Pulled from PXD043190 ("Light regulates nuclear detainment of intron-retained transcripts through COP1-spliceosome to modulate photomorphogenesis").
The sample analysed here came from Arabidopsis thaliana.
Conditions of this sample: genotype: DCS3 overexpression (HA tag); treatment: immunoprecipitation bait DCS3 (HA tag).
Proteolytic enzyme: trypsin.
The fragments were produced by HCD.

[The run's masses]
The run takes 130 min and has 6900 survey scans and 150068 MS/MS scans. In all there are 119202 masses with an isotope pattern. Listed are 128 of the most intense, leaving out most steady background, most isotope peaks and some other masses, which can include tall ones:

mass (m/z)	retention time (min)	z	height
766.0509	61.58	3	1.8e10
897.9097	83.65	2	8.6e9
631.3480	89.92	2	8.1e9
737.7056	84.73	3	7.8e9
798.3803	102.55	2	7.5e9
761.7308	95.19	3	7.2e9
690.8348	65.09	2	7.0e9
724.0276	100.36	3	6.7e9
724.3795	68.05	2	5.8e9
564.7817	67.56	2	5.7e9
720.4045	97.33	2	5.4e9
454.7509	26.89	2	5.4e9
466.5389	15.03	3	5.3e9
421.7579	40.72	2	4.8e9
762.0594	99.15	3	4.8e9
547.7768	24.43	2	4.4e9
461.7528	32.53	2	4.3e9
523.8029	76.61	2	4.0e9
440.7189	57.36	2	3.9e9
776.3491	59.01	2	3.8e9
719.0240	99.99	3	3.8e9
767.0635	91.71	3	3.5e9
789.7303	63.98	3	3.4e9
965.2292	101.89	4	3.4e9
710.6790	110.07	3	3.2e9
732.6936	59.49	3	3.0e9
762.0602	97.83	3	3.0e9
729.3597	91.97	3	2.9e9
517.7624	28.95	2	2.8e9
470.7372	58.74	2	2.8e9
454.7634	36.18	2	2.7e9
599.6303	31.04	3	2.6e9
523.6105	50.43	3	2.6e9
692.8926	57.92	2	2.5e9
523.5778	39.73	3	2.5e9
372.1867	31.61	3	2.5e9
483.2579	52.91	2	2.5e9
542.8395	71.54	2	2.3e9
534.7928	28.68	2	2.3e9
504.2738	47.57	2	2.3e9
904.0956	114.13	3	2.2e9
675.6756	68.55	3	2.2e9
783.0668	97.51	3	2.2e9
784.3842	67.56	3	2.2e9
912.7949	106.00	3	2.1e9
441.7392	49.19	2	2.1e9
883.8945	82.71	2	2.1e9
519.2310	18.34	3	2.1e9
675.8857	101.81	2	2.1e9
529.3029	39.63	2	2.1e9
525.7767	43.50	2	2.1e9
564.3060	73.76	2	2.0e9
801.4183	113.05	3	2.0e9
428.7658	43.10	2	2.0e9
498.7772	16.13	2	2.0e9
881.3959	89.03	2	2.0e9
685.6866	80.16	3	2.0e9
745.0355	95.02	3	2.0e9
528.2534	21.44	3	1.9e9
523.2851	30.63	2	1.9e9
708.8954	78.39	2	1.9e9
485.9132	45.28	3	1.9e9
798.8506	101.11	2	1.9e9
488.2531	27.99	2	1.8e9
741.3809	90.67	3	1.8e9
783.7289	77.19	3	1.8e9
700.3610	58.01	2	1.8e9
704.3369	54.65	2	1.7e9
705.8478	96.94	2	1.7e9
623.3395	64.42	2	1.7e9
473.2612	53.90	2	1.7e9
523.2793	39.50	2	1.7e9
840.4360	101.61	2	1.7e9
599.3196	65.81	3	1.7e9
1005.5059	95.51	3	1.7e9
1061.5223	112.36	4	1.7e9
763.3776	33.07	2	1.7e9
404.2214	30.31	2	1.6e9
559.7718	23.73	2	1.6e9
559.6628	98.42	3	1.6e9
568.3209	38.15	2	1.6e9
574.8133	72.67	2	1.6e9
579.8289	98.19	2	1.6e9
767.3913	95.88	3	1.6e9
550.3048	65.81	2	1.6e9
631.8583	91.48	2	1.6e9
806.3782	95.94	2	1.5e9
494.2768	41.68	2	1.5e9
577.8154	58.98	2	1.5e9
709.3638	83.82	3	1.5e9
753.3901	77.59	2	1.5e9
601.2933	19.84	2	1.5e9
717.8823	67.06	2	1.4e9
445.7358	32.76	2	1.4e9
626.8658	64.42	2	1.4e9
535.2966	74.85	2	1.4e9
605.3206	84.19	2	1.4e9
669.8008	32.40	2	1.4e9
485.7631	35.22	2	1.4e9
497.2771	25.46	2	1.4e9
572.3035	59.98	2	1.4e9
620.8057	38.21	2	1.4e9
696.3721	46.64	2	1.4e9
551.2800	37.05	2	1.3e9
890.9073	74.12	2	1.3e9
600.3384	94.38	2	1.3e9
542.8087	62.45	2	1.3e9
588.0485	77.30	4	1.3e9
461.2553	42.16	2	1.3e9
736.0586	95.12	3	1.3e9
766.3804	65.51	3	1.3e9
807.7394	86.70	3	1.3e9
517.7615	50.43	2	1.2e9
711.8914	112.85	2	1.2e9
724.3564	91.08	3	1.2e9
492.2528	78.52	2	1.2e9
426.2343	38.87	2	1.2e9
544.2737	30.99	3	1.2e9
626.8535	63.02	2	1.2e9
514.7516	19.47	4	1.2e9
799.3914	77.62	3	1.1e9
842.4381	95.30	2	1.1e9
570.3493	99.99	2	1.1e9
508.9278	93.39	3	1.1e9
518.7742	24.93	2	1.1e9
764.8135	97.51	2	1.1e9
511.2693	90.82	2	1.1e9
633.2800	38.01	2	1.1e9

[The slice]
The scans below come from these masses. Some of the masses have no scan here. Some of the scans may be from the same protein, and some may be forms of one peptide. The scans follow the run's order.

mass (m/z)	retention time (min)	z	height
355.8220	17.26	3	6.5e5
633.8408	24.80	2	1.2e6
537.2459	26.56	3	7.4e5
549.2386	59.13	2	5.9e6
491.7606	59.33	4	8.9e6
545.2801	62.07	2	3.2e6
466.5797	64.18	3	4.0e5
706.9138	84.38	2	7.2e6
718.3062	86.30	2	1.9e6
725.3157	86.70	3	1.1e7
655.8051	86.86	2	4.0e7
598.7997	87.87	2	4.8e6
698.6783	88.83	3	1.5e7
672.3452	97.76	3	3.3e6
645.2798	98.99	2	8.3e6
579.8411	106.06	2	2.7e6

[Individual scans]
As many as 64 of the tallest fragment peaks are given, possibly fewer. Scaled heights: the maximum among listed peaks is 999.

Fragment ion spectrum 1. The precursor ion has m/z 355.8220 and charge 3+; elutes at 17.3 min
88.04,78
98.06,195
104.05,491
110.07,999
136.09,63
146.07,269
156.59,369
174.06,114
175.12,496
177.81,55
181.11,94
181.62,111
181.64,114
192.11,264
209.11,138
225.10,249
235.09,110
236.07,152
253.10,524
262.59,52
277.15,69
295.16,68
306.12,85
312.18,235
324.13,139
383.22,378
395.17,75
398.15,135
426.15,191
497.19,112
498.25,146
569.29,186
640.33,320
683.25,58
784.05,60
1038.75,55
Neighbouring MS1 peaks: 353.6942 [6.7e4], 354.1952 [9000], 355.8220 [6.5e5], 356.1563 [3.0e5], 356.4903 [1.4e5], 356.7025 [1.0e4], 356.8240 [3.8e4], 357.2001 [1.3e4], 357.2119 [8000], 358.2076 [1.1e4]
Best candidate: [Acetyl]-MDHAADAHR
Reliability: 99%
Alternative assignments: -
From: Fructose-1,6-bisphosphatase, cytosolic (CYFBP, Q9MA79)
Annotated peaks:
| m/z | ion |
|---|---|
| 175.12 | y1 |
| 312.18 | y2 |
| 156.59 | y2^2 |
| 383.22 | y3 |
| 192.11 | y3^2 |
| 498.25 | y4 |
| 569.29 | y5 |
| 640.33 | y6 |
| 174.06 | b1 |
| 426.15 | b3 |
| 497.19 | b4 |
| 683.25 | b6 |
| 295.16 | y2-NH3 |
| 146.07 | a1 |
| 398.15 | a3 |
| 181.11 | int HA-CO |
| 209.11 | int HA |
| 225.10 | int DH-CO |
| 253.10 | int DH |
| 324.13 | int DHA |
| 395.17 | int DHAA |
| 88.04 | imm. D |
| 104.05 | imm. M |
| 110.07 | imm. H |

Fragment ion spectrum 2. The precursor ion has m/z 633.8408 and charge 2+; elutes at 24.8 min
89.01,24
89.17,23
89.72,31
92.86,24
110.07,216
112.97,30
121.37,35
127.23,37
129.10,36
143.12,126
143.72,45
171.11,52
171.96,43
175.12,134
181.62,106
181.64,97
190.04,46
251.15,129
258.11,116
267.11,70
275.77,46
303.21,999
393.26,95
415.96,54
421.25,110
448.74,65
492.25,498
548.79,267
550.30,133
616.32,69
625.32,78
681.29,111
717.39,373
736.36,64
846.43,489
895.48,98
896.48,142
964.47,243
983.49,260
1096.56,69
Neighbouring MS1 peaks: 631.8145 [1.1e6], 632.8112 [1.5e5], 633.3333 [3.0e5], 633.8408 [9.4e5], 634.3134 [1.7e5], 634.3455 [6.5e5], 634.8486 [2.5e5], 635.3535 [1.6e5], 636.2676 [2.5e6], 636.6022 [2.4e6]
Best candidate: GILHEGEIDKR
Reliability: 99%
Alternative assignments: -
From: At1g80930/F23A5_23 (At1g80930, Q9SAG7)
Annotated peaks:
| m/z | ion |
|---|---|
| 175.12 | y1 |
| 303.21 | y2 |
| 717.39 | y6 |
| 846.43 | y7 |
| 983.49 | y8 |
| 492.25 | y8^2 |
| 1096.56 | y9 |
| 548.79 | y9^2 |
| 171.11 | b2 |
| 421.25 | b4 |
| 550.30 | b5 |
| 736.36 | b7 |
| 964.47 | b9 |
| 143.12 | a2 |
| 393.26 | a4 |
| 251.15 | int LH |
| 267.11 | int HE |
| 110.07 | imm. H |

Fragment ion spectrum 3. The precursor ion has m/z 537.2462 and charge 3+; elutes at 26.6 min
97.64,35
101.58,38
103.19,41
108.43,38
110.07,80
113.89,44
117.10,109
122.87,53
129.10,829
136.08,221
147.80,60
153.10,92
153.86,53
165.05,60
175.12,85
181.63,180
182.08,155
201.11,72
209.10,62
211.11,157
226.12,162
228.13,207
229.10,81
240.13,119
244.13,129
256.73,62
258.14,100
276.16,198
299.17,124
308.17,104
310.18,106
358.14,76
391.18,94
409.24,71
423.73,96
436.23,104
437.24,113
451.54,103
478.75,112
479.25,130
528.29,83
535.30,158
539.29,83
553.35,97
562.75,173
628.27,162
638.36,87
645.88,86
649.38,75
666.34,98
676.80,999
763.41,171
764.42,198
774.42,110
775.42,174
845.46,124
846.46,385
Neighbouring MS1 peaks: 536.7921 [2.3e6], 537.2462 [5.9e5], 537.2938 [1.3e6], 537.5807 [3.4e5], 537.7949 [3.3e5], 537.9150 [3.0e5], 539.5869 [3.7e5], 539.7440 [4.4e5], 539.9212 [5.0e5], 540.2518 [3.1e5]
Best candidate: KEPMEVDDDYGRR
Reliability: 99%
Alternative assignments: -
From: At1g80930/F23A5_23 (At1g80930, Q9SAG7)
Annotated peaks:
| m/z | ion |
|---|---|
| 175.12 | y1 |
| 276.16 | y4^2 |
| 666.34 | y5 |
| 391.18 | y6^2 |
| 562.75 | y9^2 |
| 628.27 | y10^2 |
| 676.80 | y11^2 |
| 451.54 | y11^3 |
| 258.14 | b2 |
| 240.13 | b2-H2O |
| 358.14 | int EPM |
| 136.08 | imm. Y |

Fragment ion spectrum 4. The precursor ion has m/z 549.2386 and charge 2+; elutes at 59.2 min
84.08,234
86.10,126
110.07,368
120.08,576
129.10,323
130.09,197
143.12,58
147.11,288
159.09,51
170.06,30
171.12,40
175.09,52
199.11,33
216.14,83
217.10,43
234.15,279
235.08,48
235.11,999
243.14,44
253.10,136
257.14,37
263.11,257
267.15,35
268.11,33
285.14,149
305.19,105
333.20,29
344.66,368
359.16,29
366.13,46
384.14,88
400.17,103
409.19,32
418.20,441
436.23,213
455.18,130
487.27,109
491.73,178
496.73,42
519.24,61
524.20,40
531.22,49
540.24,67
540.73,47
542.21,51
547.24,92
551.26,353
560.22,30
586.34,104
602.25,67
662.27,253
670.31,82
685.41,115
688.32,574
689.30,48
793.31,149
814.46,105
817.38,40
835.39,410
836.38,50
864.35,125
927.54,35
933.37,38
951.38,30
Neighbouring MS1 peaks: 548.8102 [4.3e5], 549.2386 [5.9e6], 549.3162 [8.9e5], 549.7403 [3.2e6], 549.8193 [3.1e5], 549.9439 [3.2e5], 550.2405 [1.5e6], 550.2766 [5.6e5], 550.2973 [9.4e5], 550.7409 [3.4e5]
Best candidate: DFFHDMASK
Reliability: 99%
Alternative assignments: -
From: Uncharacterized protein (At2g23390, A0A178W2B7)
Annotated peaks:
| m/z | ion |
|---|---|
| 147.11 | y1 |
| 234.15 | y2 |
| 305.19 | y3 |
| 436.23 | y4 |
| 551.26 | y5 |
| 688.32 | y6 |
| 344.66 | y6^2 |
| 835.39 | y7 |
| 418.20 | y7^2 |
| 491.73 | y8^2 |
| 263.11 | b2 |
| 547.24 | b4 |
| 662.27 | b5 |
| 793.31 | b6 |
| 864.35 | b7 |
| 951.38 | b8 |
| 129.10 | y1-H2O |
| 130.09 | y1-NH3 |
| 216.14 | y2-H2O |
| 670.31 | y6-H2O |
| 817.38 | y7-H2O |
| 409.19 | y7-H2O^2 |
| 933.37 | b8-H2O |
| 235.11 | a2 |
| 519.24 | a4 |
| 540.24 | p-H2O^2 |
| 540.73 | p-NH3^2 |
| 253.10 | int HD |
| 257.14 | int FH-CO |
| 285.14 | int FH |
| 384.14 | int HDM |
| 400.17 | int FHD |
| 455.18 | int HDMA |
| 84.08 | imm. K-NH3 |
| 110.07 | imm. H |
| 120.08 | imm. F |

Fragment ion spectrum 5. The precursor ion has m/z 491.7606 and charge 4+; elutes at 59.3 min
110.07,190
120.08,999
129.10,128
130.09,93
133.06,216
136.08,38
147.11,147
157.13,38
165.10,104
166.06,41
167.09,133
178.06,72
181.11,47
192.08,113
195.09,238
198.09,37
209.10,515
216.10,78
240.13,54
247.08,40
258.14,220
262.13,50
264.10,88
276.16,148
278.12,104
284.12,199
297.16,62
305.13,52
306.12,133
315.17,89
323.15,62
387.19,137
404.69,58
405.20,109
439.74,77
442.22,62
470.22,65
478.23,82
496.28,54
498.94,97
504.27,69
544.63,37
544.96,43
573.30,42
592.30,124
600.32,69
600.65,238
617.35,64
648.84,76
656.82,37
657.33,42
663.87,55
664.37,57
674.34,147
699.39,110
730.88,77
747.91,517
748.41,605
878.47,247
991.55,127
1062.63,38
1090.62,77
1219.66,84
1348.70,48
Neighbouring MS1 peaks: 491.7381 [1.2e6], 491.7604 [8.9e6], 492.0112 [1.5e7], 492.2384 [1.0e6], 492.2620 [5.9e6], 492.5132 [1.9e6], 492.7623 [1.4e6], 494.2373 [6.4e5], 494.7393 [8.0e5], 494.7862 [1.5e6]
Best candidate: FQGHPAVRPELDLVEEK
Reliability: 99%
Alternative assignments: -
From: At1g80930/F23A5_23 (At1g80930, Q9SAG7)
Annotated peaks:
| m/z | ion |
|---|---|
| 147.11 | y1 |
| 276.16 | y2 |
| 405.20 | y3 |
| 504.27 | y4 |
| 617.35 | y5 |
| 663.87 | y11^2 |
| 699.39 | y12^2 |
| 747.91 | y13^2 |
| 498.94 | y13^3 |
| 544.63 | y14^3 |
| 470.22 | b4 |
| 674.34 | b12^2 |
| 730.88 | b13^2 |
| 129.10 | y1-H2O |
| 130.09 | y1-NH3 |
| 258.14 | y2-H2O |
| 387.19 | y3-H2O |
| 600.32 | y5-NH3 |
| 442.22 | a4 |
| 167.09 | int GH-CO |
| 195.09 | int GH |
| 323.15 | int QGH |
| 110.07 | imm. H |
| 120.08 | imm. F |
| 544.96 | y14^3 13C |
| 664.37 | y11^2 13C |
| 748.41 | y13^2 13C |

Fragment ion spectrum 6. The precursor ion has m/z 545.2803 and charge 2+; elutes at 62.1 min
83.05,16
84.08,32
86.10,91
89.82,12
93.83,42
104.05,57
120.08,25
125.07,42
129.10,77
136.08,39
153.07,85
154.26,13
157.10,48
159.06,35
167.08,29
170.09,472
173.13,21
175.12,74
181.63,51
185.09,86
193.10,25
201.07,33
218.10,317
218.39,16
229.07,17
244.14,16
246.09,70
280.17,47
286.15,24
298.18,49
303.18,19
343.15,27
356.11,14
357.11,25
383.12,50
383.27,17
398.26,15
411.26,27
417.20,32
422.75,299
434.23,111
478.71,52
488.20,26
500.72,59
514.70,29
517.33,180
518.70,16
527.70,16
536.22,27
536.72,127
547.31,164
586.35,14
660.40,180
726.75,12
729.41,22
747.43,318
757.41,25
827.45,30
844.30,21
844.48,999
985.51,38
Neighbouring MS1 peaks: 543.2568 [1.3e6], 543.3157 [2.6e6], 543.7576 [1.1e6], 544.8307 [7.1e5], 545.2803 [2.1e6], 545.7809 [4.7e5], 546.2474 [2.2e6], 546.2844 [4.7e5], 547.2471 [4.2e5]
Best candidate: NMPSLIMQR
Reliability: 99%
Alternative assignments: -
From: At1g80930/F23A5_23 (At1g80930, Q9SAG7)
Annotated peaks:
| m/z | ion |
|---|---|
| 175.12 | y1 |
| 303.18 | y2 |
| 434.23 | y3 |
| 547.31 | y4 |
| 660.40 | y5 |
| 747.43 | y6 |
| 844.48 | y7 |
| 422.75 | y7^2 |
| 246.09 | b2 |
| 343.15 | b3 |
| 286.15 | y2-NH3 |
| 417.20 | y3-NH3 |
| 729.41 | y6-H2O |
| 827.45 | y7-NH3 |
| 229.07 | b2-NH3 |
| 218.10 | a2 |
| 157.10 | int PS-CO |
| 167.08 | int PS-H2O |
| 185.09 | int PS |
| 280.17 | int PSL-H2O |
| 298.18 | int PSL |
| 86.10 | imm. L/I |
| 104.05 | imm. M |

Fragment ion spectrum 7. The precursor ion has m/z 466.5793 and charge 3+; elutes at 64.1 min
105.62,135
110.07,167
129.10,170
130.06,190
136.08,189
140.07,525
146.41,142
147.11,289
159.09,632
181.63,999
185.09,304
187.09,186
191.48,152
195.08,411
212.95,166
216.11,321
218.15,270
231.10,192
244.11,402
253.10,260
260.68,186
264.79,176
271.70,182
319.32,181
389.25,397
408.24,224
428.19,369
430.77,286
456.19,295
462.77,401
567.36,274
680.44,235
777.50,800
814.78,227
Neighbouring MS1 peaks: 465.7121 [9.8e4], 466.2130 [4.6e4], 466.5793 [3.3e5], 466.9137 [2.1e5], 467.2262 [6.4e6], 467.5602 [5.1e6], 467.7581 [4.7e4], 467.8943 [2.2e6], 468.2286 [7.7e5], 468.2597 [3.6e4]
Best candidate: ETGWM[Oxidation]PLHIVAK
Reliability: 99%
Alternative assignments: -
From: Uncharacterized protein (At2g23390, A0A178W2B7)
Annotated peaks:
| m/z | ion |
|---|---|
| 147.11 | y1 |
| 218.15 | y2 |
| 567.36 | y5 |
| 680.44 | y6 |
| 777.50 | y7 |
| 389.25 | y7^2 |
| 462.77 | y8^2 |
| 231.10 | b2 |
| 129.10 | y1-H2O |
| 430.77 | y8-CH4SO^2 |
| 456.19 | b4-H2O |
| 110.07 | imm. H |
| 159.09 | imm. W |

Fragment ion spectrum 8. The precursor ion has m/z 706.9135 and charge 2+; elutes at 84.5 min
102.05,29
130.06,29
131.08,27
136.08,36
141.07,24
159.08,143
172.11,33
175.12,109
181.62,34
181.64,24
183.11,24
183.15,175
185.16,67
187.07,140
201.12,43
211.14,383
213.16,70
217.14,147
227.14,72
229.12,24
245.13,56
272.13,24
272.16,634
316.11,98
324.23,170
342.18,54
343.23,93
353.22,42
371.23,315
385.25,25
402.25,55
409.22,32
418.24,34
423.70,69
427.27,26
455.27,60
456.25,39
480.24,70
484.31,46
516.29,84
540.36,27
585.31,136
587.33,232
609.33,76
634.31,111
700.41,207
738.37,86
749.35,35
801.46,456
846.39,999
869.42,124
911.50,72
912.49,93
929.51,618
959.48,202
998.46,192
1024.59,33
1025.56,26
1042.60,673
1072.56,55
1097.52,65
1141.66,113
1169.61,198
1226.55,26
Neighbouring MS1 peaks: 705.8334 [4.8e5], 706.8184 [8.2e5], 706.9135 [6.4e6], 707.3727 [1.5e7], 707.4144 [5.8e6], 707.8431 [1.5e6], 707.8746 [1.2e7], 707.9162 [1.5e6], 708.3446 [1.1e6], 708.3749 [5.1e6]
Best candidate: unassigned
Part of the spectrum fits: GEEVEMESLFSR [z=2] - y1 175.12, b2 187.07, b3 316.11, y3 409.22, y5 609.33, y6 738.37, y7 869.42, y8 998.46, y9 1097.52

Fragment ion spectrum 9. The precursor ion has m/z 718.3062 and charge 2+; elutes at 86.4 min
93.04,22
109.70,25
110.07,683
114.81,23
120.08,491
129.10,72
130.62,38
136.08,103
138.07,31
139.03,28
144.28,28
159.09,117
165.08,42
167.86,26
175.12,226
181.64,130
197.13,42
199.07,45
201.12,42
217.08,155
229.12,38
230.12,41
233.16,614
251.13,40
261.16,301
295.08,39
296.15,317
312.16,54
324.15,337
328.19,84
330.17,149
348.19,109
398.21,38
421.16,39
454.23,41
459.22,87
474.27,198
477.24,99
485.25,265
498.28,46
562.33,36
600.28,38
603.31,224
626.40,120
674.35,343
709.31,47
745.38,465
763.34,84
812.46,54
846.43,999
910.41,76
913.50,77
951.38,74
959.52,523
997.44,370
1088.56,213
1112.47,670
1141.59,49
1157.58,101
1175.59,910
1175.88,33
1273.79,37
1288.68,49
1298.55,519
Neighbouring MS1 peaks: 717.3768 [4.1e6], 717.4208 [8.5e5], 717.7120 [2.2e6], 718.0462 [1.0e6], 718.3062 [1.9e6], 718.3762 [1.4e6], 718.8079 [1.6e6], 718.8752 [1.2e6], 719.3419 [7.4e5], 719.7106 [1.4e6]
Best candidate: HWDSFYDFYR
Reliability: 99%
Alternative assignments: -
From: Uncharacterized protein (At2g23390, A0A178W2B7)
Annotated peaks:
| m/z | ion |
|---|---|
| 175.12 | y1 |
| 485.25 | y3 |
| 600.28 | y4 |
| 763.34 | y5 |
| 910.41 | y6 |
| 997.44 | y7 |
| 1112.47 | y8 |
| 1298.55 | y9 |
| 324.15 | b2 |
| 951.38 | b7 |
| 421.16 | b3-H2O |
| 296.15 | a2 |
| 709.31 | p-H2O^2 |
| 110.07 | imm. H |
| 120.08 | imm. F |
| 136.08 | imm. Y |
| 159.09 | imm. W |

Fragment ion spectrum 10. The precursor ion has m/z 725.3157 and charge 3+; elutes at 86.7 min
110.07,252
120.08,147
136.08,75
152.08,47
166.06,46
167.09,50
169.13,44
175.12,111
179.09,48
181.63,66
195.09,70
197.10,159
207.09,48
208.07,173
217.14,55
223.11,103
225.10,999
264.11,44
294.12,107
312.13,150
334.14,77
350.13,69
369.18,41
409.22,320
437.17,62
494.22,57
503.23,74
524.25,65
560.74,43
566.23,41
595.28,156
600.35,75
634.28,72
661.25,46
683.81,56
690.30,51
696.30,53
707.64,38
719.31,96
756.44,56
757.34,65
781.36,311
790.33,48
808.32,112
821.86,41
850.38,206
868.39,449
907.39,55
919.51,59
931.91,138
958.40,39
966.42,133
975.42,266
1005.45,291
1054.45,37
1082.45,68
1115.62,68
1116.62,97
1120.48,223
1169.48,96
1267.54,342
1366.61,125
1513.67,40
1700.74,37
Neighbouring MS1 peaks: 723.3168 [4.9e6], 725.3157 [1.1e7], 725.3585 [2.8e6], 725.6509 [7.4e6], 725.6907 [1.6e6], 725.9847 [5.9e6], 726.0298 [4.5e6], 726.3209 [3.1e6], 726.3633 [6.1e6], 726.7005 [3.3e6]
Best candidate: SHSYGEFVFDHSWADAYR
Reliability: 99%
Alternative assignments: -
From: Uncharacterized protein (At2g23390, A0A178W2B7)
Annotated peaks:
| m/z | ion |
|---|---|
| 175.12 | y1 |
| 409.22 | y3 |
| 524.25 | y4 |
| 595.28 | y5 |
| 781.36 | y6 |
| 868.39 | y7 |
| 1005.45 | y8 |
| 503.23 | y8^2 |
| 1120.48 | y9 |
| 560.74 | y9^2 |
| 1267.54 | y10 |
| 634.28 | y10^2 |
| 1366.61 | y11 |
| 683.81 | y11^2 |
| 1513.67 | y12 |
| 757.34 | y12^2 |
| 821.86 | y13^2 |
| 850.38 | y14^2 |
| 931.91 | y15^2 |
| 975.42 | y16^2 |
| 225.10 | b2 |
| 312.13 | b3 |
| 661.25 | b6 |
| 808.32 | b7 |
| 907.39 | b8 |
| 1054.45 | b9 |
| 1169.48 | b10 |
| 790.33 | b13^2 |
| 494.22 | y8-H2O^2 |
| 966.42 | y16-H2O^2 |
| 207.09 | b2-H2O |
| 294.12 | b3-H2O |
| 197.10 | a2 |
| 719.31 | p-H2O^3 |
| 334.14 | int GEF |
| 350.13 | int YGE |
| 437.17 | int SYGE |
| 110.07 | imm. H |
| 120.08 | imm. F |
| 136.08 | imm. Y |

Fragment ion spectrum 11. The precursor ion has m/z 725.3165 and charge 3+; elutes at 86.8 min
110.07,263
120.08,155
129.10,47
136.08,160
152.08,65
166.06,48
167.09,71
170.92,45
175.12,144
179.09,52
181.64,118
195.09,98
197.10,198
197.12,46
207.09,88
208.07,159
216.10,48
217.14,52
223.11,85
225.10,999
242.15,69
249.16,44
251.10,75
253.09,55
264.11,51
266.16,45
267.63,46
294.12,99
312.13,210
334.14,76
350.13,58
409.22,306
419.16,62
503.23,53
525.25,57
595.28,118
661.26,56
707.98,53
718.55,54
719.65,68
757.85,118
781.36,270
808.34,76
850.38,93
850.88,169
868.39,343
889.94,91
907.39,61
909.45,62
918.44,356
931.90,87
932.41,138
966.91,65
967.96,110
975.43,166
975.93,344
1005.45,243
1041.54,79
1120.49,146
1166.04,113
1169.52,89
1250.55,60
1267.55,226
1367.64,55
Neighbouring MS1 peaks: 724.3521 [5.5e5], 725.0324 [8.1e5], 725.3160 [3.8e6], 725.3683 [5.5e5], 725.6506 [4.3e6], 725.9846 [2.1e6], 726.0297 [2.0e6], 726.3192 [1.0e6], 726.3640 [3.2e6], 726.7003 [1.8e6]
The same precursor as scan 10 and at about the same time. Shared peaks include that scan's y7, y8, y8^2, y9, y10, y14^2, y15^2 and y16^2.
Best candidate: SHSYGEFVFDHSWADAYR
Reliability: 99%
Alternative assignments: -
From: Uncharacterized protein (At2g23390, A0A178W2B7)
Annotated peaks:
| m/z | ion |
|---|---|
| 175.12 | y1 |
| 409.22 | y3 |
| 595.28 | y5 |
| 781.36 | y6 |
| 868.39 | y7 |
| 1005.45 | y8 |
| 503.23 | y8^2 |
| 1120.49 | y9 |
| 1267.55 | y10 |
| 850.38 | y14^2 |
| 931.90 | y15^2 |
| 975.43 | y16^2 |
| 225.10 | b2 |
| 312.13 | b3 |
| 661.26 | b6 |
| 808.34 | b7 |
| 907.39 | b8 |
| 966.91 | y16-NH3^2 |
| 207.09 | b2-H2O |
| 294.12 | b3-H2O |
| 197.10 | a2 |
| 719.65 | p-NH3^3 |
| 223.11 | int SY-CO |
| 251.10 | int SY |
| 253.09 | int DH |
| 334.14 | int GEF |
| 350.13 | int YGE |
| 110.07 | imm. H |
| 120.08 | imm. F |
| 136.08 | imm. Y |
| 850.88 | y14^2 13C |
| 975.93 | y16^2 13C |

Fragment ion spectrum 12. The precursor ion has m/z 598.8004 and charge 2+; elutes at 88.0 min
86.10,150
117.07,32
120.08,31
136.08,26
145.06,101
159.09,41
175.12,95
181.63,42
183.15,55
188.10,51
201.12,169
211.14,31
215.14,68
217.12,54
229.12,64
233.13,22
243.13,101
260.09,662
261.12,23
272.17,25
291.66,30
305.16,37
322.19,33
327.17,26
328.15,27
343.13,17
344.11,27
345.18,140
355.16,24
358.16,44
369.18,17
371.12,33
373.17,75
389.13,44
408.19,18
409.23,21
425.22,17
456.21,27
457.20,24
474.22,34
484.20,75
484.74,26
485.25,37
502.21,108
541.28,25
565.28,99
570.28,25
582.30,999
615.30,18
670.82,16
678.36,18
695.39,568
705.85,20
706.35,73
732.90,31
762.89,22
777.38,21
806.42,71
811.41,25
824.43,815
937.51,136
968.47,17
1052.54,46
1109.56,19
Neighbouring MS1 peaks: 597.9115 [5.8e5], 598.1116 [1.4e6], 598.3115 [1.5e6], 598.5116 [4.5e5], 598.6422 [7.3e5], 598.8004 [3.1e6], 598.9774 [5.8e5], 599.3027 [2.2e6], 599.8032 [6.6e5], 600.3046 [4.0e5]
Best candidate: SGDIELPYFR
Reliability: 99%
Alternative assignments: -
From: Thiol-disulfide oxidoreductase LTO1 (LTO1, Q8L540)
Annotated peaks:
| m/z | ion |
|---|---|
| 175.12 | y1 |
| 322.19 | y2 |
| 485.25 | y3 |
| 582.30 | y4 |
| 695.39 | y5 |
| 824.43 | y6 |
| 937.51 | y7 |
| 1052.54 | y8 |
| 1109.56 | y9 |
| 145.06 | b2 |
| 260.09 | b3 |
| 373.17 | b4 |
| 502.21 | b5 |
| 615.30 | b6 |
| 305.16 | y2-NH3 |
| 565.28 | y4-NH3 |
| 678.36 | y5-NH3 |
| 806.42 | y6-H2O |
| 355.16 | b4-H2O |
| 484.20 | b5-H2O |
| 117.07 | a2 |
| 345.18 | a4 |
| 474.22 | a5 |
| 183.15 | int LP-CO |
| 201.12 | int DI-CO |
| 211.14 | int LP |
| 215.14 | int IE-CO |
| 229.12 | int DI |
| 233.13 | int PY-CO |
| 243.13 | int IE |
| 261.12 | int PY |
| 358.16 | int DIE |
| 408.19 | int PYF |
| 86.10 | imm. L/I |
| 120.08 | imm. F |
| 136.08 | imm. Y |

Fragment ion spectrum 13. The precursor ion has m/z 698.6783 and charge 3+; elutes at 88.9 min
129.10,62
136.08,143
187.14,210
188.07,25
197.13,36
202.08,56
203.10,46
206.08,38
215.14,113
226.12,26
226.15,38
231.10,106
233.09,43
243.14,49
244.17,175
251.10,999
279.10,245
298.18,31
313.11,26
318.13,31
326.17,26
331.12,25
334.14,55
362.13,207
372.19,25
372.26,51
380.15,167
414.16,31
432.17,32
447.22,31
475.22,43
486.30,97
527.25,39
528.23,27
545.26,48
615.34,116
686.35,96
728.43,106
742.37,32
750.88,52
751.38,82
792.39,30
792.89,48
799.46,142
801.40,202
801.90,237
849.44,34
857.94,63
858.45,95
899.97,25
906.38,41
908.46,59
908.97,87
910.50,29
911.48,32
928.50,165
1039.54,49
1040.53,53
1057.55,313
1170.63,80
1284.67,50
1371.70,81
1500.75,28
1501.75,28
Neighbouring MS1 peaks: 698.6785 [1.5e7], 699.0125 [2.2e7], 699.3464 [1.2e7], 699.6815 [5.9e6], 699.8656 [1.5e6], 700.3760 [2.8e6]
Best candidate: DYTLTESNIEEALENKPK
Reliability: 99%
Alternative assignments: -
From: Uncharacterized protein (At2g23390, A0A178W2B7)
Annotated peaks:
| m/z | ion |
|---|---|
| 244.17 | y2 |
| 372.26 | y3 |
| 486.30 | y4 |
| 615.34 | y5 |
| 728.43 | y6 |
| 799.46 | y7 |
| 928.50 | y8 |
| 1057.55 | y9 |
| 1170.63 | y10 |
| 1284.67 | y11 |
| 1371.70 | y12 |
| 686.35 | y12^2 |
| 1500.75 | y13 |
| 750.88 | y13^2 |
| 801.40 | y14^2 |
| 857.94 | y15^2 |
| 908.46 | y16^2 |
| 279.10 | b2 |
| 380.15 | b3 |
| 129.10 | y1-H2O |
| 226.15 | y2-H2O |
| 910.50 | y8-H2O |
| 911.48 | y8-NH3 |
| 1039.54 | y9-H2O |
| 1040.53 | y9-NH3 |
| 742.37 | y13-NH3^2 |
| 792.39 | y14-H2O^2 |
| 792.89 | y14-NH3^2 |
| 849.44 | y15-NH3^2 |
| 362.13 | b3-H2O |
| 475.22 | b4-H2O |
| 906.38 | b8-H2O |
| 251.10 | a2 |
| 187.14 | int TL-CO |
| 197.13 | int TL-H2O |
| 202.08 | int SN |
| 203.10 | int TE-CO |
| 215.14 | int TL |
| 231.10 | int TE |
| 243.14 | int NK |
| 313.11 | int ESN-H2O |
| 318.13 | int TES |
| 331.12 | int ESN |
| 372.19 | int ENK |
| 432.17 | int TESN |
| 136.08 | imm. Y |
| 751.38 | y13^2 13C |
| 801.90 | y14^2 13C |
| 858.45 | y15^2 13C |
| 908.97 | y16^2 13C |
| 1501.75 | y13 13C |

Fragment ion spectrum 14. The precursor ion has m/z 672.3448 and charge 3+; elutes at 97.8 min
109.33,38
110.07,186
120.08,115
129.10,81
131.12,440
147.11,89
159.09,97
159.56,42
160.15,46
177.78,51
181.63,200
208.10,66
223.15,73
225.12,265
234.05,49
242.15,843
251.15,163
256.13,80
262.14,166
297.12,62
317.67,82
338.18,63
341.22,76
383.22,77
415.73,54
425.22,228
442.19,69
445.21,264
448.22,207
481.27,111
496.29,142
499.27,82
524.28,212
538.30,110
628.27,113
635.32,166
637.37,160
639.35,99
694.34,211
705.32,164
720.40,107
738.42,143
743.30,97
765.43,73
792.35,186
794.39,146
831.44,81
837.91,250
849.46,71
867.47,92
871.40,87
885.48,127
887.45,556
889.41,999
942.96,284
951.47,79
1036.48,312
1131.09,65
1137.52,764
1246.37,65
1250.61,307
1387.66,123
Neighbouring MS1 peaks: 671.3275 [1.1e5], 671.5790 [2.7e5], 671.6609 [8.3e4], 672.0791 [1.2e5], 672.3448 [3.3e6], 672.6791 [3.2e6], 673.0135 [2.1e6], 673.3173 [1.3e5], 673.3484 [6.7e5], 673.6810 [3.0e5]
Best candidate: LQVSSLHITFPSGAEWDK
Reliability: 99%
Alternative assignments: -
From: Uncharacterized protein (At2g23390, A0A178W2B7)
Annotated peaks:
| m/z | ion |
|---|---|
| 147.11 | y1 |
| 262.14 | y2 |
| 448.22 | y3 |
| 705.32 | y6 |
| 792.35 | y7 |
| 889.41 | y8 |
| 445.21 | y8^2 |
| 1036.48 | y9 |
| 1137.52 | y10 |
| 1250.61 | y11 |
| 1387.66 | y12 |
| 694.34 | y12^2 |
| 794.39 | y14^2 |
| 837.91 | y15^2 |
| 887.45 | y16^2 |
| 951.47 | y17^2 |
| 242.15 | b2 |
| 341.22 | b3 |
| 765.43 | b7 |
| 383.22 | b7^2 |
| 129.10 | y1-H2O |
| 871.40 | y8-H2O |
| 942.96 | y17-NH3^2 |
| 225.12 | b2-NH3 |
| 481.27 | b9-H2O^2 |
| 223.15 | int LH-CO |
| 251.15 | int LH |
| 338.18 | int SLH |
| 425.22 | int SSLH |
| 499.27 | int HITF |
| 628.27 | int PSGAEW |
| 110.07 | imm. H |
| 120.08 | imm. F |
| 159.09 | imm. W |

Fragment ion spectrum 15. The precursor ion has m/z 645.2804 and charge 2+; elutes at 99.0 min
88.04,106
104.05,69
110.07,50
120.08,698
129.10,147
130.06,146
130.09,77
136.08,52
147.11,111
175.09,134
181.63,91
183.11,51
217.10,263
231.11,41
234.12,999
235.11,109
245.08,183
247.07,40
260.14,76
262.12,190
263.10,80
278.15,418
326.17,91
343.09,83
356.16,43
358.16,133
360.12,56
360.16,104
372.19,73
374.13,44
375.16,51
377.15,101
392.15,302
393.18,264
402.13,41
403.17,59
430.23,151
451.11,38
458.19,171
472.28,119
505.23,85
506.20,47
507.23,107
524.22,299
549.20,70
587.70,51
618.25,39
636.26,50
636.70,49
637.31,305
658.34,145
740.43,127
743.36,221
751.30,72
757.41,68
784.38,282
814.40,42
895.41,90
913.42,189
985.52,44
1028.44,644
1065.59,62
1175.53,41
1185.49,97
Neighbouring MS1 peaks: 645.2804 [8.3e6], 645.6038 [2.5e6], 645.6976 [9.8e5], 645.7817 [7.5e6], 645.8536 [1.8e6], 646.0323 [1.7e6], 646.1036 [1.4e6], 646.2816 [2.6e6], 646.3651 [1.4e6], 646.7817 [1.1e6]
Best candidate: NFDEFLMDMK
Reliability: 99%
Alternative assignments: -
From: Uncharacterized protein (At2g23390, A0A178W2B7)
Annotated peaks:
| m/z | ion |
|---|---|
| 147.11 | y1 |
| 278.15 | y2 |
| 393.18 | y3 |
| 524.22 | y4 |
| 637.31 | y5 |
| 784.38 | y6 |
| 913.42 | y7 |
| 1028.44 | y8 |
| 262.12 | b2 |
| 377.15 | b3 |
| 129.10 | y1-H2O |
| 130.09 | y1-NH3 |
| 260.14 | y2-H2O |
| 895.41 | y7-H2O |
| 360.12 | b3-NH3 |
| 234.12 | a2 |
| 235.11 | int FD-CO |
| 245.08 | int DE |
| 247.07 | int MD |
| 263.10 | int FD |
| 360.16 | int LMD |
| 374.13 | int FDE-H2O |
| 392.15 | int FDE |
| 505.23 | int DEFL |
| 507.23 | int FLMD |
| 88.04 | imm. D |
| 104.05 | imm. M |
| 120.08 | imm. F |

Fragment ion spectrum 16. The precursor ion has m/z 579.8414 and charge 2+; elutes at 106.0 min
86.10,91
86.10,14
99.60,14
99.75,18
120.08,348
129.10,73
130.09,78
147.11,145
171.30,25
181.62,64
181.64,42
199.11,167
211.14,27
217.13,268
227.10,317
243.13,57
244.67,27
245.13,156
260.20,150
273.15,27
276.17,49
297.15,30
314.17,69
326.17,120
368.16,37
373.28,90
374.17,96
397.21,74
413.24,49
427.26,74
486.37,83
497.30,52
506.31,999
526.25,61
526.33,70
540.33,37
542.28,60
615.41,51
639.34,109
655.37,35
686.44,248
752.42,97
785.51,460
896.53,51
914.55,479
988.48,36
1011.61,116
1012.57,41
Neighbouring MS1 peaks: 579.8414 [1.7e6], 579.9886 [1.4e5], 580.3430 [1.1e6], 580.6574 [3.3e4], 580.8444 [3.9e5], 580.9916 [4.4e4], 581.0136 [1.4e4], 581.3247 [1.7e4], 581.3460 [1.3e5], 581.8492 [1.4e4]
Best candidate: FPEVAELLLK
Reliability: 99%
Alternative assignments: -
From: At1g80930/F23A5_23 (At1g80930, Q9SAG7)
Annotated peaks:
| m/z | ion |
|---|---|
| 147.11 | y1 |
| 260.20 | y2 |
| 373.28 | y3 |
| 486.37 | y4 |
| 615.41 | y5 |
| 686.44 | y6 |
| 785.51 | y7 |
| 914.55 | y8 |
| 1011.61 | y9 |
| 506.31 | y9^2 |
| 245.13 | b2 |
| 374.17 | b3 |
| 1012.57 | b9 |
| 129.10 | y1-H2O |
| 130.09 | y1-NH3 |
| 497.30 | y9-H2O^2 |
| 217.13 | a2 |
| 199.11 | int PE-CO |
| 227.10 | int PE |
| 243.13 | int EL |
| 314.17 | int AEL |
| 326.17 | int PEV |
| 397.21 | int PEVA |
| 413.24 | int VAEL |
| 427.26 | int AELL |
| 526.25 | int PEVAE |
| 639.34 | int PEVAEL |
| 86.10 | imm. L/I |
| 120.08 | imm. F |

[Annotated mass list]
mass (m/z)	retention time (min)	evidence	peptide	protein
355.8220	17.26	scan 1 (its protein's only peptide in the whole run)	[Acetyl]-MDHAADAHR	CYFBP (rests on one peptide)
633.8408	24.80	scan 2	GILHEGEIDKR	At1g80930/F23A5_23 (Q9SAG7)
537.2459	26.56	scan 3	KEPMEVDDDYGRR	At1g80930/F23A5_23 (Q9SAG7)
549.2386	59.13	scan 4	DFFHDMASK	Uncharacterized protein (A0A178W2B7)
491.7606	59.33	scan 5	FQGHPAVRPELDLVEEK	At1g80930/F23A5_23 (Q9SAG7)
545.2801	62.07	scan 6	NMPSLIMQR	At1g80930/F23A5_23 (Q9SAG7)
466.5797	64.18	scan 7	ETGWM[Oxidation]PLHIVAK	Uncharacterized protein (A0A178W2B7)
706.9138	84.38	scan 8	not assigned	-
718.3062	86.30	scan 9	HWDSFYDFYR	Uncharacterized protein (A0A178W2B7)
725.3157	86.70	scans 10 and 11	SHSYGEFVFDHSWADAYR	Uncharacterized protein (A0A178W2B7)
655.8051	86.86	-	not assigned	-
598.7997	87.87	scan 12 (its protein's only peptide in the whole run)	SGDIELPYFR	LTO1 (rests on one peptide)
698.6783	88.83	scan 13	DYTLTESNIEEALENKPK	Uncharacterized protein (A0A178W2B7)
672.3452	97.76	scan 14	LQVSSLHITFPSGAEWDK	Uncharacterized protein (A0A178W2B7)
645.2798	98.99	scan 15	NFDEFLMDMK	Uncharacterized protein (A0A178W2B7)
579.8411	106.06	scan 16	FPEVAELLLK	At1g80930/F23A5_23 (Q9SAG7)

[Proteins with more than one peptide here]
- Scans 2, 3, 5, 6 and 16: 5 peptides of At1g80930/F23A5_23 (At1g80930, Q9SAG7). These scans cover residues 146-158, 426-435, 521-531, 547-563 and 844-852 of its 900 residues.
- Scans 4, 7, 9, 10, 11, 13, 14 and 15: 7 peptides of Uncharacterized protein (At2g23390, A0A178W2B7). These scans cover residues 61-78, 132-143, 159-176, 226-243, 266-275, 308-317 and 332-340 of its 469 residues.